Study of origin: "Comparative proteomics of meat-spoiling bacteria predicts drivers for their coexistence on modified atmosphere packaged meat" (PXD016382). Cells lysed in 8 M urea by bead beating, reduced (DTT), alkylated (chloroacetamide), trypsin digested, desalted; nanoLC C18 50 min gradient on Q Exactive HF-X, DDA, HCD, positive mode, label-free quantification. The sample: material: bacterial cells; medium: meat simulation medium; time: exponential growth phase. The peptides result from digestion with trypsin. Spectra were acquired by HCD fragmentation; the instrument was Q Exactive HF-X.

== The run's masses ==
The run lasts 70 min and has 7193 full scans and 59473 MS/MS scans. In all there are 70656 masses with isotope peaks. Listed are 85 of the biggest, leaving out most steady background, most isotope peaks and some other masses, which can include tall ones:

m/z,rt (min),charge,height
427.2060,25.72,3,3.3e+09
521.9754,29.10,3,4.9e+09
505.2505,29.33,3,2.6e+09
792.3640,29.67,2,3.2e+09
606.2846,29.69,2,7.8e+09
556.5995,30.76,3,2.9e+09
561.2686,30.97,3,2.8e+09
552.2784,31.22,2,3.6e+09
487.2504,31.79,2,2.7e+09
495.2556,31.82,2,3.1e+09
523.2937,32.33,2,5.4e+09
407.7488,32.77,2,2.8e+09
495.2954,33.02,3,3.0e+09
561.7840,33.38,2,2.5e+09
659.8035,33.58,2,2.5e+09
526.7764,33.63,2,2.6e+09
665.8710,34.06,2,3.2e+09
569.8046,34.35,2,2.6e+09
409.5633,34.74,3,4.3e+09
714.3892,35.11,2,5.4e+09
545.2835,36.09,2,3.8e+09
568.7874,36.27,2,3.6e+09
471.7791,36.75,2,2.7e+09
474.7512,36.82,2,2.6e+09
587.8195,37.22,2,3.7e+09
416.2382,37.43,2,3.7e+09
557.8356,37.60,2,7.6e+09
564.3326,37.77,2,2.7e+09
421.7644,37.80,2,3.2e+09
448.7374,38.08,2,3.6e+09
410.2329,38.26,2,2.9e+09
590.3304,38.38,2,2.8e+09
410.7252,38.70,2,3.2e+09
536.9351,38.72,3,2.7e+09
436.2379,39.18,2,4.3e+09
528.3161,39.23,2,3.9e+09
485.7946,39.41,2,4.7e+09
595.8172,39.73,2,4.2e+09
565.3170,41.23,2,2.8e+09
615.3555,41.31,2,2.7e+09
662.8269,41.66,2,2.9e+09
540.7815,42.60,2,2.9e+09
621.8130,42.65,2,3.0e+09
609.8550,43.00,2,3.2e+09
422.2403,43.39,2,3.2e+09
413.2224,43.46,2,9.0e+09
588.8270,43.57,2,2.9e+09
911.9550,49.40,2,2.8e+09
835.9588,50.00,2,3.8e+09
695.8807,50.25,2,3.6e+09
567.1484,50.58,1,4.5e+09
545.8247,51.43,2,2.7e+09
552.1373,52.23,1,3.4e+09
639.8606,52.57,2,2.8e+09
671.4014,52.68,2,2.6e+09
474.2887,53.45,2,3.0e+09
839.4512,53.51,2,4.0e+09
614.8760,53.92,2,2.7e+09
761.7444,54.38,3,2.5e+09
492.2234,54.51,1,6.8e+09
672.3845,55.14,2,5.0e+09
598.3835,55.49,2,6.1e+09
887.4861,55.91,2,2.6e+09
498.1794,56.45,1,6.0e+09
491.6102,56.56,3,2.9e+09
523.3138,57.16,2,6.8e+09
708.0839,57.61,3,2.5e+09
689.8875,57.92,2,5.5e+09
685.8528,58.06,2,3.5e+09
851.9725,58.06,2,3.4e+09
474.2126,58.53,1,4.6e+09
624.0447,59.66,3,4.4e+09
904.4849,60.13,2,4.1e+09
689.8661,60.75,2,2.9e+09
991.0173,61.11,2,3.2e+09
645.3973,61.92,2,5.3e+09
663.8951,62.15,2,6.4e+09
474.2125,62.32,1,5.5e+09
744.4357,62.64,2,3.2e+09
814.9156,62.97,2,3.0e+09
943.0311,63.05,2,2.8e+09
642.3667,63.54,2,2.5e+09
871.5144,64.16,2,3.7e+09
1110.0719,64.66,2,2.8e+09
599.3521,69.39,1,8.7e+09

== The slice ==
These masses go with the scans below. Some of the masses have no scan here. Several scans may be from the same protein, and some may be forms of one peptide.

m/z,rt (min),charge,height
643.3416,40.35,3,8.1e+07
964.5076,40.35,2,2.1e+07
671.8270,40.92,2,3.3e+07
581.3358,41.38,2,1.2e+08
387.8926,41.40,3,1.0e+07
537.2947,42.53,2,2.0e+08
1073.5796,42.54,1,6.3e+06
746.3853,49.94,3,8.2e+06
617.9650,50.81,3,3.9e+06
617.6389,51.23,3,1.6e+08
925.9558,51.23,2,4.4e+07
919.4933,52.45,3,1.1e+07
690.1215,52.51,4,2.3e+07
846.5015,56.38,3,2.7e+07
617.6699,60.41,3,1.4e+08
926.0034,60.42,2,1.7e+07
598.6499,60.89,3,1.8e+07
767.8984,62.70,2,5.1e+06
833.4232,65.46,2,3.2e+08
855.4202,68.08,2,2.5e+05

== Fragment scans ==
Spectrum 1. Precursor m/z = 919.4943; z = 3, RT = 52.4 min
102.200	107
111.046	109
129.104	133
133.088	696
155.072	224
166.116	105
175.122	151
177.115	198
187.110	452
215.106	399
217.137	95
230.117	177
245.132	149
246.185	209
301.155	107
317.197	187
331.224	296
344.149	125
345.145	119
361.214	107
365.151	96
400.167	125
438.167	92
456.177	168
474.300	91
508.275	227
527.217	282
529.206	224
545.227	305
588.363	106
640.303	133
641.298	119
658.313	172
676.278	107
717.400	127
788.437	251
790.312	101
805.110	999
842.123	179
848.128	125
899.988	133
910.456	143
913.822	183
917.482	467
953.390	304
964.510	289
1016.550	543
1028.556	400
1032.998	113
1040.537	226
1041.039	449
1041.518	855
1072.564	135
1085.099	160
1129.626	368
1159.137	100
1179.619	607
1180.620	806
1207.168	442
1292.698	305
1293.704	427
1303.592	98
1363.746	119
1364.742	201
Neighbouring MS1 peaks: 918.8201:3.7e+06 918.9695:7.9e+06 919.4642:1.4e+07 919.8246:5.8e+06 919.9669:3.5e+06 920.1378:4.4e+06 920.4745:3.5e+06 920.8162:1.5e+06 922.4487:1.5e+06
Peak identities:
175.122 → y1
331.224 → y2
166.116 → y2++
508.275 → y8++
899.988 → y15++
964.510 → y16++
1028.556 → y17++
1085.099 → y18++
1207.168 → y20++
805.110 → y20+++
848.128 → y21+++
215.106 → b2
344.149 → b3
187.110 → a2
913.822 → precursor-NH3+++
Best match: DVEPFLKENQVLITDQVVENDRR
Certainty: high
Protein: 2,3,4,5-tetrahydropyridine-2,6-dicarboxylate N-acetyltransferase (dapD, A0A2R8A1P9)
Probably co-isolated: EDTQALYVEAETAVAAR (2+), giving y3 317.197, b5 545.227, b6 658.313, y7 717.400, y8 788.437, y9 917.482, y10 1016.550, y11 1179.619, y12 1292.698, y13 1363.746

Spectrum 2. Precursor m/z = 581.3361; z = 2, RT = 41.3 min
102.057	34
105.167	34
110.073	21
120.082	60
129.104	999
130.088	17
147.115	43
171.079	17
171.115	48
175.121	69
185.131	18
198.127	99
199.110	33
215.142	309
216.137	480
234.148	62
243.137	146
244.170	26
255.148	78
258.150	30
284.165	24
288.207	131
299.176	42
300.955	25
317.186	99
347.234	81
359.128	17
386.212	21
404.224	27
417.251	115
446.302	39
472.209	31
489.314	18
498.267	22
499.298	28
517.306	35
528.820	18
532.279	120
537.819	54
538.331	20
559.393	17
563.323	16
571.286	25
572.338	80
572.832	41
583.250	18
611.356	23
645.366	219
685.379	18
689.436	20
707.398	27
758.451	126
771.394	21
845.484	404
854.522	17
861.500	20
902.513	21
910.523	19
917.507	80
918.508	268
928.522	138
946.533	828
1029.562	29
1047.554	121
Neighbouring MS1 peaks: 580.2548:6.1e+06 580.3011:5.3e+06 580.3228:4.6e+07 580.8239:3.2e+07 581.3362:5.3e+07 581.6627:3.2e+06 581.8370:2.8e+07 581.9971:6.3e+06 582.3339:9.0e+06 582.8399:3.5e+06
Peak identities:
175.121 → y1
288.207 → y2
417.251 → y3
532.279 → y4
645.366 → y5
758.451 → y6
845.484 → y7
946.533 → y8
537.819 → y9++
216.137 → b2
317.186 → b3
404.224 → b4
517.306 → b5
928.522 → y8-H2O
198.127 → b2-H2O
199.110 → b2-NH3
299.176 → b3-H2O
386.212 → b4-H2O
499.298 → b5-H2O
102.057 → imm(E)
Best match: SKTSLIDELR
Certainty: very high
Protein: 2,3,4,5-tetrahydropyridine-2,6-dicarboxylate N-acetyltransferase (dapD, A0A2R8A1P9)
Probably co-isolated: IEGGDELVLSK (2+), giving y1 147.115, y2 234.148, b2 243.137, y3 347.234, y4 446.302, b5 472.209, y9 917.507

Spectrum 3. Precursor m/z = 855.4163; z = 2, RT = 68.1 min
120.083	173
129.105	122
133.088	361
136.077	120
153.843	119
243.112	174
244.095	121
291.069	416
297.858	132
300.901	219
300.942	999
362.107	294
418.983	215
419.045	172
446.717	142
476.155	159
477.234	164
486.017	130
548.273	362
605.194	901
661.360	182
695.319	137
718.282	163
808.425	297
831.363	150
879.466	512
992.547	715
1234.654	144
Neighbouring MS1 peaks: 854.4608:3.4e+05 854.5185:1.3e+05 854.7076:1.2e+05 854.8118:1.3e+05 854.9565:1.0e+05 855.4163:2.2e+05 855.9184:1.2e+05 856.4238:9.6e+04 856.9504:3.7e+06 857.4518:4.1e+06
Peak identities:
477.234 → y4
548.273 → y5
661.360 → y6
808.425 → y7
879.466 → y8
992.547 → y9
1234.654 → y11
291.069 → b2
362.107 → b3
476.155 → b4
605.194 → b5
718.282 → b6
831.363 → b7
129.105 → y1-H2O
244.095 → int. NE
120.083 → imm(F)
Best match: (+27.99)-M(+15.99)DANEIIAFIANSEK
Certainty: high
Protein: 2,3,4,5-tetrahydropyridine-2,6-dicarboxylate N-acetyltransferase (dapD, A0A2R8A1P9)

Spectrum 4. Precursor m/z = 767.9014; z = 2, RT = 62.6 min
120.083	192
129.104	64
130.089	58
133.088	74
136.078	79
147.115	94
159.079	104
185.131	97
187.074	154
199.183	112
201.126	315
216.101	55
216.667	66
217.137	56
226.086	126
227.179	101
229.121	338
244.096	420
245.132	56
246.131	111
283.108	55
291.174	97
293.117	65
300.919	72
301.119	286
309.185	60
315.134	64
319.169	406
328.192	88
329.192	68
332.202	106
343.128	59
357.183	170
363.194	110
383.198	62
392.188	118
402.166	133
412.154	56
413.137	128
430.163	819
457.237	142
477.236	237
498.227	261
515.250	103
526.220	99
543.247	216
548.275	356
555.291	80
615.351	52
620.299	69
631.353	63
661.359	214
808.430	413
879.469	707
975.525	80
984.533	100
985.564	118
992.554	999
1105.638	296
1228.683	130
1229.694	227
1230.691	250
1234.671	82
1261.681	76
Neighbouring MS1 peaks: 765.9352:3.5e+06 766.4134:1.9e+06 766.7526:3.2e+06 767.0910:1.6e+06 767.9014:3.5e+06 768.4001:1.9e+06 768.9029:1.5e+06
Compared with scan 3, this peptide measures about 175.03 Da lighter. Recurring here: scan 3's y4, y5, y6, y7, y8 and y9. Moved by the same mass: that scan's b3 to 187.074 (b2 here), b4 to 301.119 (b3 here), b5 to 430.163 (b4 here), b6 to 543.247 (b5 here).
Peak identities:
147.115 → y1
363.194 → y3
477.236 → y4
548.275 → y5
661.359 → y6
808.430 → y7
879.469 → y8
992.554 → y9
1105.638 → y10
187.074 → b2
301.119 → b3
430.163 → b4
543.247 → b5
129.104 → y1-H2O
130.089 → y1-NH3
975.525 → y9-NH3
283.108 → b3-H2O
412.154 → b4-H2O
413.137 → b4-NH3
526.220 → b5-NH3
159.079 → a2
402.166 → a4
515.250 → a5
185.131 → int. IA
199.183 → int. II-CO
216.101 → int. NE-CO
226.086 → int. NE-H2O
227.179 → int. II
244.096 → int. NE
315.134 → int. ANE
332.202 → int. IAF
357.183 → int. NEI
120.083 → imm(F)
Best match: DANEIIAFIANSEK
Certainty: very high
Protein: 2,3,4,5-tetrahydropyridine-2,6-dicarboxylate N-acetyltransferase (dapD, A0A2R8A1P9)

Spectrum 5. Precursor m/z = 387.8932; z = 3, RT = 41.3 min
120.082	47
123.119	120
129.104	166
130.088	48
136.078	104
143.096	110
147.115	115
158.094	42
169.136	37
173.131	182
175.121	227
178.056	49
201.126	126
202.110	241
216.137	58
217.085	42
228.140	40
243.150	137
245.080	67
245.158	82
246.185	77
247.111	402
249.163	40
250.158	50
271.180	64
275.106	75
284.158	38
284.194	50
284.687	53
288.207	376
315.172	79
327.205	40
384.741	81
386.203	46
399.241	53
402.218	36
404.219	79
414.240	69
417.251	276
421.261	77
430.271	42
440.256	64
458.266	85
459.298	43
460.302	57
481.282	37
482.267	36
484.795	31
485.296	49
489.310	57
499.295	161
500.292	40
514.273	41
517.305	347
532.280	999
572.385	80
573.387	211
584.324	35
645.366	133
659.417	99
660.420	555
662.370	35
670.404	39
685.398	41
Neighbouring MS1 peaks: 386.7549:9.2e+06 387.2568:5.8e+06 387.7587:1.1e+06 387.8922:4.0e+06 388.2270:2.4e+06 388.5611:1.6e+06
The same neutral mass as scan 2, at another charge and at about the same time. Recurring here: scan 2's b2, b4, b5, y1, y2, y3, y4 and y5.
Peak identities:
175.121 → y1
288.207 → y2
417.251 → y3
532.280 → y4
645.366 → y5
216.137 → b2
404.219 → b4
517.305 → b5
158.094 → y1-NH3
271.180 → y2-NH3
399.241 → y3-H2O
514.273 → y4-H2O
414.240 → y7-H2O++
499.295 → b5-H2O
489.310 → a5
430.271 → int. KTSL
Best match: SKTSLIDELR
Certainty: very high
Protein: 2,3,4,5-tetrahydropyridine-2,6-dicarboxylate N-acetyltransferase (dapD, A0A2R8A1P9)

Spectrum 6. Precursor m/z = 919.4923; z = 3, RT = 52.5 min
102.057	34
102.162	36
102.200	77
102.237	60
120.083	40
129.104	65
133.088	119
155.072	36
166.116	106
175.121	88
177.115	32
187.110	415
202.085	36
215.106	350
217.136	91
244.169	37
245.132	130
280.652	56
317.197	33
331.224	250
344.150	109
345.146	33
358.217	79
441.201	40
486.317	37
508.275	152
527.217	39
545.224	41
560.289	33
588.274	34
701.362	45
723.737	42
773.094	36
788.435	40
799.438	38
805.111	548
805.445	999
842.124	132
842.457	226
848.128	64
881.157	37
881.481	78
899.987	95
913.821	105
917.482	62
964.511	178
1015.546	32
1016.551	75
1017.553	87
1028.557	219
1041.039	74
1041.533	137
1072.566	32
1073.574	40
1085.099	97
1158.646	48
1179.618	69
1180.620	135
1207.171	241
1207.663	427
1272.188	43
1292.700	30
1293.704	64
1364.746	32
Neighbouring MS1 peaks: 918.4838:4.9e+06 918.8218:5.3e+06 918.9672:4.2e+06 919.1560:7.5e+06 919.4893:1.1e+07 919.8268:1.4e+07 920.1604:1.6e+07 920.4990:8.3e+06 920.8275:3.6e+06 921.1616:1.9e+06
The same precursor as scan 1 and at about the same time. The peaks in common include scan 1's y8++, y15++, y16++, y17++, y18++, y20++, y20+++ and y21+++.
Peak identities:
175.121 → y1
331.224 → y2
166.116 → y2++
280.652 → y4++
1015.546 → y8
508.275 → y8++
899.987 → y15++
964.511 → y16++
1028.557 → y17++
1085.099 → y18++
1158.646 → y19++
1207.171 → y20++
805.111 → y20+++
848.128 → y21+++
215.106 → b2
344.150 → b3
441.201 → b4
588.274 → b5
701.362 → b6
805.445 → b14-NH3++
187.110 → a2
913.821 → precursor-NH3+++
345.146 → int. TDQ
358.217 → int. PFL
486.317 → int. PFLK
102.057 → imm(E)
120.083 → imm(F)
1207.663 → y20++ M+1
Best match: DVEPFLKENQVLITDQVVENDRR
Certainty: very high
Protein: 2,3,4,5-tetrahydropyridine-2,6-dicarboxylate N-acetyltransferase (dapD, A0A2R8A1P9)
Probably co-isolated: EDTQALYVEAETAVAAR (2+), giving y3 317.197, b5 545.224, y8 788.435, y9 917.482, y10 1016.551, y11 1179.618, y12 1292.700

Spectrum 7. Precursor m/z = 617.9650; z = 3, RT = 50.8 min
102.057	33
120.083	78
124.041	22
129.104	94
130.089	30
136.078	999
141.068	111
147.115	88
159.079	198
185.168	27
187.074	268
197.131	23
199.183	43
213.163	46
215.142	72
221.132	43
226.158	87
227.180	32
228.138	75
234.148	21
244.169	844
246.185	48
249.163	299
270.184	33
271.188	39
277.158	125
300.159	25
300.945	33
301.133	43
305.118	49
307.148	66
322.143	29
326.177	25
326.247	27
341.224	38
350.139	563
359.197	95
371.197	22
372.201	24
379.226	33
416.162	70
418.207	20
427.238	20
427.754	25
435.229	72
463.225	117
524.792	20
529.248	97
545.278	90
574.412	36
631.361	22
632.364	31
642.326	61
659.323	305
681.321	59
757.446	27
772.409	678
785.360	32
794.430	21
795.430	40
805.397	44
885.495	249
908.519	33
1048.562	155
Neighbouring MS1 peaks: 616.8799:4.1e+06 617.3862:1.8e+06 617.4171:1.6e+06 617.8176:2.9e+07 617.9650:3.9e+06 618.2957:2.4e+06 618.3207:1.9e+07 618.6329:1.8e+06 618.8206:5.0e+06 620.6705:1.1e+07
Peak identities: nothing assigned
Best match: unknown

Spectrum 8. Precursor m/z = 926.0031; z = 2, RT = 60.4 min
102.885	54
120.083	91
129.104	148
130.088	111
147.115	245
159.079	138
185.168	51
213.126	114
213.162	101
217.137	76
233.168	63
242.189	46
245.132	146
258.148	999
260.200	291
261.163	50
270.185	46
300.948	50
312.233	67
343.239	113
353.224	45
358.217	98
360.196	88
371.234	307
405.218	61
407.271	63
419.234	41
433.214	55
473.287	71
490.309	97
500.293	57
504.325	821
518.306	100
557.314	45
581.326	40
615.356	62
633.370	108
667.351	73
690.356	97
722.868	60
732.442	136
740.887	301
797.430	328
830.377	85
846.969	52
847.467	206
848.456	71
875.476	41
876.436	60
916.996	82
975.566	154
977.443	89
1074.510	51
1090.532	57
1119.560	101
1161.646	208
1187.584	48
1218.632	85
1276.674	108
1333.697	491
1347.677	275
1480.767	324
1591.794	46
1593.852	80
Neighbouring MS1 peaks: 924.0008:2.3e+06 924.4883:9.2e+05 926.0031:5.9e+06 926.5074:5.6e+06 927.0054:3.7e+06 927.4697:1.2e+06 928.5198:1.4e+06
Peak identities:
147.115 → y1
260.200 → y2
407.271 → y3
504.325 → y4
633.370 → y5
732.442 → y6
847.467 → y7
975.566 → y8
1161.646 → y9
581.326 → y9++
1276.674 → y10
1333.697 → y11
667.351 → y11++
1480.767 → y12
740.887 → y12++
1593.852 → y13
797.430 → y13++
846.969 → y14++
875.476 → y15++
159.079 → b2
258.148 → b3
371.234 → b4
518.306 → b5
690.356 → b7
876.436 → b8
1119.560 → b10
1218.632 → b11
1347.677 → b12
722.868 → b13++
1591.794 → b14
129.104 → y1-H2O
130.088 → y1-NH3
242.189 → y2-H2O
615.356 → y5-H2O
353.224 → b4-H2O
500.293 → b5-H2O
557.314 → b6-H2O
343.239 → a4
490.309 → a5
916.996 → precursor-H2O++
185.168 → int. VL-CO
213.162 → int. VL
217.137 → int. PF-CO
233.168 → int. LF-CO
245.132 → int. PF
261.163 → int. LF
270.185 → int. GVL
358.217 → int. PFL
433.214 → int. LFGD
120.083 → imm(F)
Best match: TGVLFGDWKDVEPFLK
Certainty: very high
Protein: 2,3,4,5-tetrahydropyridine-2,6-dicarboxylate N-acetyltransferase (dapD, A0A2R8A1P9)

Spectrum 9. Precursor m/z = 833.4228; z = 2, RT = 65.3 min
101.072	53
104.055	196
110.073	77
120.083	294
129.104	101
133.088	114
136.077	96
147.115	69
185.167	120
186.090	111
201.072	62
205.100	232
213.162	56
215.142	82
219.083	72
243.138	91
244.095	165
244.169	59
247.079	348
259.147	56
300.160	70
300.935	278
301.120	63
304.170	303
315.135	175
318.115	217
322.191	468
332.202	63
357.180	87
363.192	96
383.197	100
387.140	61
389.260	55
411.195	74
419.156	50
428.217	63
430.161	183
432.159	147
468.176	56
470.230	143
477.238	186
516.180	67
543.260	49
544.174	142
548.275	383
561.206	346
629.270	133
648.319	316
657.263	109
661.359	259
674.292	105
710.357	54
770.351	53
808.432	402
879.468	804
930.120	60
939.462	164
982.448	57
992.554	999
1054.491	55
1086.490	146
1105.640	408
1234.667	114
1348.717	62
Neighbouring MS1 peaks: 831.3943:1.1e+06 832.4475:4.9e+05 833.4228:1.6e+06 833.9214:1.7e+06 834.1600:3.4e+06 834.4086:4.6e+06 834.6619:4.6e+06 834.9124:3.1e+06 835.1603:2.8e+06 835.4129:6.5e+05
Against scan 4, the neutral mass is about 131.04 Da heavier. Shared peaks include that scan's y3, y4, y5, y6, y7, y8, y9 and y10. Moved by the same mass: that scan's b2 to 318.115 (b3 here), b3 to 432.159 (b4 here), b4 to 561.206 (b5 here), b5 to 674.292 (b6 here).
Peak identities:
147.115 → y1
363.192 → y3
477.238 → y4
548.275 → y5
661.359 → y6
808.432 → y7
879.468 → y8
992.554 → y9
1105.640 → y10
1348.717 → y12
247.079 → b2
318.115 → b3
432.159 → b4
561.206 → b5
674.292 → b6
129.104 → y1-H2O
544.174 → b5-NH3
657.263 → b6-NH3
770.351 → b7-NH3
219.083 → a2
186.090 → int. AN
215.142 → int. EI-CO
243.138 → int. EI
244.095 → int. NE
301.120 → int. DAN
315.135 → int. ANE
332.202 → int. IAF
357.180 → int. NEI
428.217 → int. ANEI
430.161 → int. DANE
104.055 → imm(M)
120.083 → imm(F)
Best match: MDANEIIAFIANSEK
Certainty: very high
Protein: 2,3,4,5-tetrahydropyridine-2,6-dicarboxylate N-acetyltransferase (dapD, A0A2R8A1P9)

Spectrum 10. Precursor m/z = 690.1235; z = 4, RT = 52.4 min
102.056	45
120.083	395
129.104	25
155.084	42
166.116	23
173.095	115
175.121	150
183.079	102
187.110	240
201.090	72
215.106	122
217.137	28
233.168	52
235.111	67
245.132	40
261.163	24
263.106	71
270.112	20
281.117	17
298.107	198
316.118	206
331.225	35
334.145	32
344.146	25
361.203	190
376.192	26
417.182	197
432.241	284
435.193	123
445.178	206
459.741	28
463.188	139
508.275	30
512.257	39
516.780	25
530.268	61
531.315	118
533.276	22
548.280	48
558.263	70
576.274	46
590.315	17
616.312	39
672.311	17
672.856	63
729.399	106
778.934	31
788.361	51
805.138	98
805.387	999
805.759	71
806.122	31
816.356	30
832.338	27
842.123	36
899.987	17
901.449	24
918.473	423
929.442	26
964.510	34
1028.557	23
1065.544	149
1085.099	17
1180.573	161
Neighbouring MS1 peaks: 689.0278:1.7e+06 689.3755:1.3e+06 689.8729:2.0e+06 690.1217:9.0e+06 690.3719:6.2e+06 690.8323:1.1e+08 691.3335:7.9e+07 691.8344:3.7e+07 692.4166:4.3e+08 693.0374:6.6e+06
Peak identities:
175.121 → y1
331.225 → y2
166.116 → y2++
508.275 → y8++
616.312 → y10++
672.856 → y11++
729.399 → y12++
778.934 → y13++
899.987 → y15++
964.510 → y16++
1028.557 → y17++
1085.099 → y18++
215.106 → b2
672.311 → y5-NH3
187.110 → a2
102.056 → imm(E)
120.083 → imm(F)
Best match: DVEPFLKENQVLITDQVVENDRR with an M+1 precursor
Certainty: very high
Protein: 2,3,4,5-tetrahydropyridine-2,6-dicarboxylate N-acetyltransferase (dapD, A0A2R8A1P9)

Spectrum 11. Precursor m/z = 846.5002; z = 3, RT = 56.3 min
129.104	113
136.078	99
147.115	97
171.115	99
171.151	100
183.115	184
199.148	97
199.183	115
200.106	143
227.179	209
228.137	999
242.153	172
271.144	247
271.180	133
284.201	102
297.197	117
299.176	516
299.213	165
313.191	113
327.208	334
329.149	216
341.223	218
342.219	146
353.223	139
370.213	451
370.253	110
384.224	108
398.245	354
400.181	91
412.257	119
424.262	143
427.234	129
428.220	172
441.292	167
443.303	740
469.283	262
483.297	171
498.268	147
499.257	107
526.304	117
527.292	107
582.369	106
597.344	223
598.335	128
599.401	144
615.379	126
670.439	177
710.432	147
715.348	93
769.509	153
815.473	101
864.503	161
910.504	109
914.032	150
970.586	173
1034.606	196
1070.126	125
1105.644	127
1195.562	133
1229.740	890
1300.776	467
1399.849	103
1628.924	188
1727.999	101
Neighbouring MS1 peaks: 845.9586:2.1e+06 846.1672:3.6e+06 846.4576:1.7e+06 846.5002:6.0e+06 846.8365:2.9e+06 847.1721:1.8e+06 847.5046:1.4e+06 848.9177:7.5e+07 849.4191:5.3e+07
Peak identities:
147.115 → y1
443.303 → y4
599.401 → y6
670.439 → y7
769.509 → y8
1229.740 → y12
615.379 → y12++
1300.776 → y13
1399.849 → y14
1628.924 → y16
1727.999 → y17
864.503 → y17++
914.032 → y18++
970.586 → y19++
1034.606 → y21++
1070.126 → y22++
1105.644 → y23++
228.137 → b3
327.208 → b4
398.245 → b5
469.283 → b6
526.304 → b7
597.344 → b8
710.432 → b9
129.104 → y1-H2O
582.369 → y6-NH3
299.213 → a4
370.253 → a5
171.115 → int. AV
171.151 → int. VV-CO
199.148 → int. VV
200.106 → int. AAG
242.153 → int. VAA
271.144 → int. AAGA
284.201 → int. AIV
297.197 → int. PAK
299.176 → int. VAAG
313.191 → int. VVN
329.149 → int. VND
341.223 → int. AVVA
428.220 → int. VVND
136.078 → imm(Y)
Best match: GAVVAAGAIVVNDVAPYTVVAGVPAKK with an M+1 precursor
Certainty: very high
Protein: 2,3,4,5-tetrahydropyridine-2,6-dicarboxylate N-acetyltransferase (dapD, A0A2R8A1P9)

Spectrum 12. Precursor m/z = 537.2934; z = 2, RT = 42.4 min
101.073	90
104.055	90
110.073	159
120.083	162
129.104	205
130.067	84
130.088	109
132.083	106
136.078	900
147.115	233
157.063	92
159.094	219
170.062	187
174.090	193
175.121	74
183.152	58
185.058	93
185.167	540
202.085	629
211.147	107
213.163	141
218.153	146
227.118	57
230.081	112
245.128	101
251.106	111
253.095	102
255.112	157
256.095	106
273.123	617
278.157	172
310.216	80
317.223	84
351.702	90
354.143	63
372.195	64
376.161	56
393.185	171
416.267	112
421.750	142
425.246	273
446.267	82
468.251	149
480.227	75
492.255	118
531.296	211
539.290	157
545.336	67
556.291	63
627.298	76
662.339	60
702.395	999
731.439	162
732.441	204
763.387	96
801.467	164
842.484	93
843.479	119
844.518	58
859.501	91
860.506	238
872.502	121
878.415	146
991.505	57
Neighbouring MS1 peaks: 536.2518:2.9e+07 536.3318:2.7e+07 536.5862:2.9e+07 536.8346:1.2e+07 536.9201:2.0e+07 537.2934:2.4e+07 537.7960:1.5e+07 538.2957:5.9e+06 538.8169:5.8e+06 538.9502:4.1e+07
Peak identities:
147.115 → y1
278.157 → y2
393.185 → y3
492.255 → y4
702.395 → y6
351.702 → y6++
801.467 → y7
872.502 → y8
202.085 → b2
273.123 → b3
372.195 → b4
129.104 → y1-H2O
130.088 → y1-NH3
376.161 → y3-NH3
185.058 → b2-NH3
255.112 → b3-H2O
256.095 → b3-NH3
174.090 → a2
245.128 → a3
310.216 → int. VPL
425.246 → int. PLVD
556.291 → int. PLVDM
104.055 → imm(M)
Best match: NSAVPLVDMK
Certainty: very high
Protein: 2,3,4,5-tetrahydropyridine-2,6-dicarboxylate N-acetyltransferase (dapD, A0A2R8A1P9)
Probably co-isolated: VIQSVVEGLK (2+), giving b2 213.163, y3 317.223, y4 446.267, y5 545.336, y7 731.439, y8 859.501

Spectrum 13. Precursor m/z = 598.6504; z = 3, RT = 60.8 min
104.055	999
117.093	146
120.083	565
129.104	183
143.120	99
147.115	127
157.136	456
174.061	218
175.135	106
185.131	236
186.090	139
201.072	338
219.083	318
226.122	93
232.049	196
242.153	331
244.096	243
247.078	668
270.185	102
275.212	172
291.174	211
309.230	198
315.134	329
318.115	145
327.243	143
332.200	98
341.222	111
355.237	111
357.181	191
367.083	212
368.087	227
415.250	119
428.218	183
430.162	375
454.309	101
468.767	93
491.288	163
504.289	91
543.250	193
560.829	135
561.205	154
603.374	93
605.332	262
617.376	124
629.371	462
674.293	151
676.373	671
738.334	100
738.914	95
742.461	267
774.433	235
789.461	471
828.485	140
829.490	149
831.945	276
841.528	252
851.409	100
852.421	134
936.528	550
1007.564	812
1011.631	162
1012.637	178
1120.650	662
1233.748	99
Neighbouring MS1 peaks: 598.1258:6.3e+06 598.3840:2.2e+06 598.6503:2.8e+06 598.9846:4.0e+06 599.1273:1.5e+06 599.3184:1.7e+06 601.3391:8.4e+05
Relative to scan 9, the neutral mass is about 128.10 Da heavier. The peaks in common include scan 9's b2, b3, b5, b6 and y1. Moved by the same mass: scan 9's y3 to 491.288 (y4 here), y4 to 605.332 (y5 here), y5 to 676.373 (y6 here), y6 to 789.461 (y7 here), y7 to 936.528 (y8 here).
Peak identities:
147.115 → y1
275.212 → y2
491.288 → y4
605.332 → y5
676.373 → y6
789.461 → y7
936.528 → y8
468.767 → y8++
1007.564 → y9
504.289 → y9++
1120.650 → y10
560.829 → y10++
1233.748 → y11
617.376 → y11++
738.914 → y13++
774.433 → y14++
831.945 → y15++
247.078 → b2
318.115 → b3
561.205 → b5
674.293 → b6
129.104 → y1-H2O
219.083 → a2
186.090 → int. AN
244.096 → int. NE
315.134 → int. ANE
357.181 → int. NEI
428.218 → int. ANEI
430.162 → int. DANE
104.055 → imm(M)
120.083 → imm(F)
Best match: MDANEIIAFIANSEKK
Certainty: very high
Protein: 2,3,4,5-tetrahydropyridine-2,6-dicarboxylate N-acetyltransferase (dapD, A0A2R8A1P9)
Probably co-isolated: AIGLVLPSLQGK (2+), giving b2 185.131, b3 242.153, y3 332.200, b4 355.237, b5 454.309, y6 629.371, y8 841.528, y10 1011.631

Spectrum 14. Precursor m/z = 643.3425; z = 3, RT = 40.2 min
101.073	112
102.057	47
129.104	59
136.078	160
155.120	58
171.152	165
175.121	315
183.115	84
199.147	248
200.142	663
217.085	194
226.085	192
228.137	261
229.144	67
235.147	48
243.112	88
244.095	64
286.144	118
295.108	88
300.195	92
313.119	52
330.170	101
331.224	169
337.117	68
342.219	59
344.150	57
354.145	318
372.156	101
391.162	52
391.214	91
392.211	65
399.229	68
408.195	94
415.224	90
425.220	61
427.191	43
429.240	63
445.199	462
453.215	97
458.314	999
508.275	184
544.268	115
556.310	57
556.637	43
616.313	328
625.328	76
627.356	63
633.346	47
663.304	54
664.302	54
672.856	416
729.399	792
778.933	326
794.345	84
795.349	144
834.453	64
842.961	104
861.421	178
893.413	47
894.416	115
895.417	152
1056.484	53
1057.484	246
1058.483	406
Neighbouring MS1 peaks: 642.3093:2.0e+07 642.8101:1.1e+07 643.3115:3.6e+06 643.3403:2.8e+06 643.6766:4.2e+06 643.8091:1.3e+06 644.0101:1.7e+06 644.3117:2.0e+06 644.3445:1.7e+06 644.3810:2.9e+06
Relative to scan 6, the neutral mass is about 828.45 Da lighter. Recurring here: scan 6's y1, y2 and y8++.
Peak identities:
175.121 → y1
331.224 → y2
508.275 → y8++
616.313 → y10++
672.856 → y11++
729.399 → y12++
778.933 → y13++
842.961 → y14++
244.095 → b2
372.156 → b3
834.453 → y14-NH3++
226.085 → b2-H2O
354.145 → b3-H2O
453.215 → b4-H2O
102.057 → a1
330.170 → int. ITD
101.073 → imm(Q)
Best match: ENQVLITDQVVENDRR
Certainty: very high
Protein: 2,3,4,5-tetrahydropyridine-2,6-dicarboxylate N-acetyltransferase (dapD, A0A2R8A1P9)
Probably co-isolated: NIYVMTEEER (2+), giving b2 228.137, y5 663.304, y6 794.345, y7 893.413, y8 1056.484

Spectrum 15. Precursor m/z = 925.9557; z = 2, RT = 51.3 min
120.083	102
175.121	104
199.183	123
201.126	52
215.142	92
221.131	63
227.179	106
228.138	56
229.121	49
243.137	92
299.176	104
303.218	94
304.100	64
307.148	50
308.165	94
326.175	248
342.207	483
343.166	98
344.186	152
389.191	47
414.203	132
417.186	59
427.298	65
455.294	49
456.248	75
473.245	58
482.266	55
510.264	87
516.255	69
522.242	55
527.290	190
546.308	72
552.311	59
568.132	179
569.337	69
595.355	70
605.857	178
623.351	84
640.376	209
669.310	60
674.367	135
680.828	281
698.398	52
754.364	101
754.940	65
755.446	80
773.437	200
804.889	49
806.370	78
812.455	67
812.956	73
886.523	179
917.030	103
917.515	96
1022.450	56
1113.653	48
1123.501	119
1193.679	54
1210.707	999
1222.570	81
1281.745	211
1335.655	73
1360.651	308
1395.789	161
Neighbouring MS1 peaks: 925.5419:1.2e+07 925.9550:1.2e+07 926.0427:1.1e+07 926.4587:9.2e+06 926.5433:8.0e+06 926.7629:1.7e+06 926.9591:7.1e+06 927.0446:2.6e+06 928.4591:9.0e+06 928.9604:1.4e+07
Peak identities:
307.148 → y2
522.242 → y4
669.310 → y5
806.370 → y6
1360.651 → y11
680.828 → y11++
754.364 → y12++
804.889 → y13++
243.137 → b2
344.186 → b3
326.175 → b3-H2O
473.245 → b4-H2O
215.142 → a2
120.083 → imm(F)
Best match: ELTFPDTIQHFTNC(+57.02)K
Certainty: very high
Protein: 2,3,4,5-tetrahydropyridine-2,6-dicarboxylate N-acetyltransferase (dapD, A0A2R8A1P9)
Probably co-isolated: GMDIVIVTTANTDEESR (2+), giving y1 175.121, b3 304.100, b4 417.186, b5 516.255, y9 1022.450, y10 1123.501, y11 1222.570, y12 1335.655

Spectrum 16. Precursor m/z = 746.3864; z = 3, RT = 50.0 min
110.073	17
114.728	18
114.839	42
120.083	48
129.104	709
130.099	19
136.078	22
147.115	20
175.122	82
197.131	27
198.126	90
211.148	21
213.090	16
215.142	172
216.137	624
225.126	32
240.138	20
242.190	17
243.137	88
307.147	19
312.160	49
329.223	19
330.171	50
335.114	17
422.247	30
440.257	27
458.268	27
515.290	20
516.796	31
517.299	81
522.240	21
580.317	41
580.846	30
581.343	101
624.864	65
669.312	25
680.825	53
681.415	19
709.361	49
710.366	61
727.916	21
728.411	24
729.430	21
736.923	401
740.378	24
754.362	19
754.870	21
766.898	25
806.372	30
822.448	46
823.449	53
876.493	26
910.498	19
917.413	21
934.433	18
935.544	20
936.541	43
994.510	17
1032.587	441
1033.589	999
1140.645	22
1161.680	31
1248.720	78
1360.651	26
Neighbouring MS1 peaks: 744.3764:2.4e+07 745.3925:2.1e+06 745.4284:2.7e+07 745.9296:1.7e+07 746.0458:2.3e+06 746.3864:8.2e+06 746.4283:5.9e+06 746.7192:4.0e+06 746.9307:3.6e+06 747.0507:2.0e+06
Peak identities:
147.115 → y1
307.147 → y2
522.240 → y4
669.312 → y5
806.372 → y6
934.433 → y7
1360.651 → y11
680.825 → y11++
754.362 → y12++
515.290 → b5
876.493 → b8
129.104 → y1-H2O
917.413 → y7-NH3
240.138 → b3-H2O
740.378 → precursor-NH3+++
110.073 → imm(H)
120.083 → imm(F)
754.870 → y12++ M+1
Best match: GSLKELTFPDTIQHFTNC(+57.02)K with an M+1 precursor
Certainty: high
Protein: 2,3,4,5-tetrahydropyridine-2,6-dicarboxylate N-acetyltransferase (dapD, A0A2R8A1P9)

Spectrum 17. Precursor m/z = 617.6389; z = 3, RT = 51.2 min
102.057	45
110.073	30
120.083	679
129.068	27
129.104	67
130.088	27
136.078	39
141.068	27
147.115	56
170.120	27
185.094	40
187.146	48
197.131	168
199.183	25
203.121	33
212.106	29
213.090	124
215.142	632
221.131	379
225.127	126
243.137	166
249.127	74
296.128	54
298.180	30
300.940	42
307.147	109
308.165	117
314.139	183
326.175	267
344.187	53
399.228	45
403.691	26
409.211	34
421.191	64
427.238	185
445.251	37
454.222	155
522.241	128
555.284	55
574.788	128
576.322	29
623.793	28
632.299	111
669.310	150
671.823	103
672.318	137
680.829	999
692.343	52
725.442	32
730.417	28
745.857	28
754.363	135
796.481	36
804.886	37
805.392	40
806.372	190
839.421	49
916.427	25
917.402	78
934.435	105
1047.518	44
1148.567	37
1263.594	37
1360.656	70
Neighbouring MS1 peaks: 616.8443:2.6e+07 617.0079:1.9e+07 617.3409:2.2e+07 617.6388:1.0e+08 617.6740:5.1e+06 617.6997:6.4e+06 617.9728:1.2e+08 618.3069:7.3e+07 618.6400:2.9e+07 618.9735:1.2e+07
Same neutral mass as scan 15, at another charge and at about the same time. The peaks in common include scan 15's y2, y4, y5, y6, y11, y11++, y12++ and y13++.
Peak identities:
147.115 → y1
307.147 → y2
421.191 → y3
522.241 → y4
669.310 → y5
806.372 → y6
403.691 → y6++
934.435 → y7
1047.518 → y8
1148.567 → y9
574.788 → y9++
1263.594 → y10
632.299 → y10++
1360.656 → y11
680.829 → y11++
754.363 → y12++
804.886 → y13++
243.137 → b2
344.187 → b3
129.104 → y1-H2O
130.088 → y1-NH3
916.427 → y7-H2O
917.402 → y7-NH3
623.793 → y10-NH3++
671.823 → y11-H2O++
672.318 → y11-NH3++
745.857 → y12-NH3++
225.127 → b2-H2O
326.175 → b3-H2O
102.057 → a1
215.142 → a2
185.094 → int. PD-CO
213.090 → int. PD
221.131 → int. TF-CO
249.127 → int. TF
296.128 → int. PDT-H2O
314.139 → int. PDT
555.284 → int. PDTIQ
692.343 → int. PDTIQH
110.073 → imm(H)
120.083 → imm(F)
805.392 → y13++ M+1
Best match: ELTFPDTIQHFTNC(+57.02)K
Certainty: very high
Protein: 2,3,4,5-tetrahydropyridine-2,6-dicarboxylate N-acetyltransferase (dapD, A0A2R8A1P9)

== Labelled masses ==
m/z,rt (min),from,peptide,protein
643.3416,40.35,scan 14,ENQVLITDQVVENDRR,dapD
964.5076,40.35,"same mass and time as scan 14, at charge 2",ENQVLITDQVVENDRR,dapD
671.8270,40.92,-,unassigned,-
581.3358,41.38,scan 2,SKTSLIDELR,dapD
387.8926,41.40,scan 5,SKTSLIDELR,dapD
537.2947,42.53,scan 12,NSAVPLVDMK,dapD
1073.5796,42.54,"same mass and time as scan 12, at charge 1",NSAVPLVDMK,dapD
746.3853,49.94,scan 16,GSLKELTFPDTIQHFTNC(+57.02)K with an M+1 precursor,dapD
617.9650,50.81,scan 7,unassigned,-
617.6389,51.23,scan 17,ELTFPDTIQHFTNC(+57.02)K,dapD
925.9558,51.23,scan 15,ELTFPDTIQHFTNC(+57.02)K,dapD
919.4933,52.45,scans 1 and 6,DVEPFLKENQVLITDQVVENDRR,dapD
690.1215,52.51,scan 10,DVEPFLKENQVLITDQVVENDRR with an M+1 precursor,dapD
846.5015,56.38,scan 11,GAVVAAGAIVVNDVAPYTVVAGVPAKK with an M+1 precursor,dapD
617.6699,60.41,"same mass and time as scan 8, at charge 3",TGVLFGDWKDVEPFLK,dapD
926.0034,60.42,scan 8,TGVLFGDWKDVEPFLK,dapD
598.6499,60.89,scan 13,MDANEIIAFIANSEKK,dapD
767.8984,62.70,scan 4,DANEIIAFIANSEK,dapD
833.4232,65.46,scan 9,MDANEIIAFIANSEK,dapD
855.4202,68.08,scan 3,(+27.99)-M(+15.99)DANEIIAFIANSEK,dapD

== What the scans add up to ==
- Scans 1, 2, 3, 4, 5, 6, 8, 9, 10, 11, 12, 13, 14, 15, 16 and 17: 11 peptides of 2,3,4,5-tetrahydropyridine-2,6-dicarboxylate N-acetyltransferase (dapD, A0A2R8A1P9). These scans cover residues 1-16, 25-85, 186-212 and 222-231 of its 233 residues.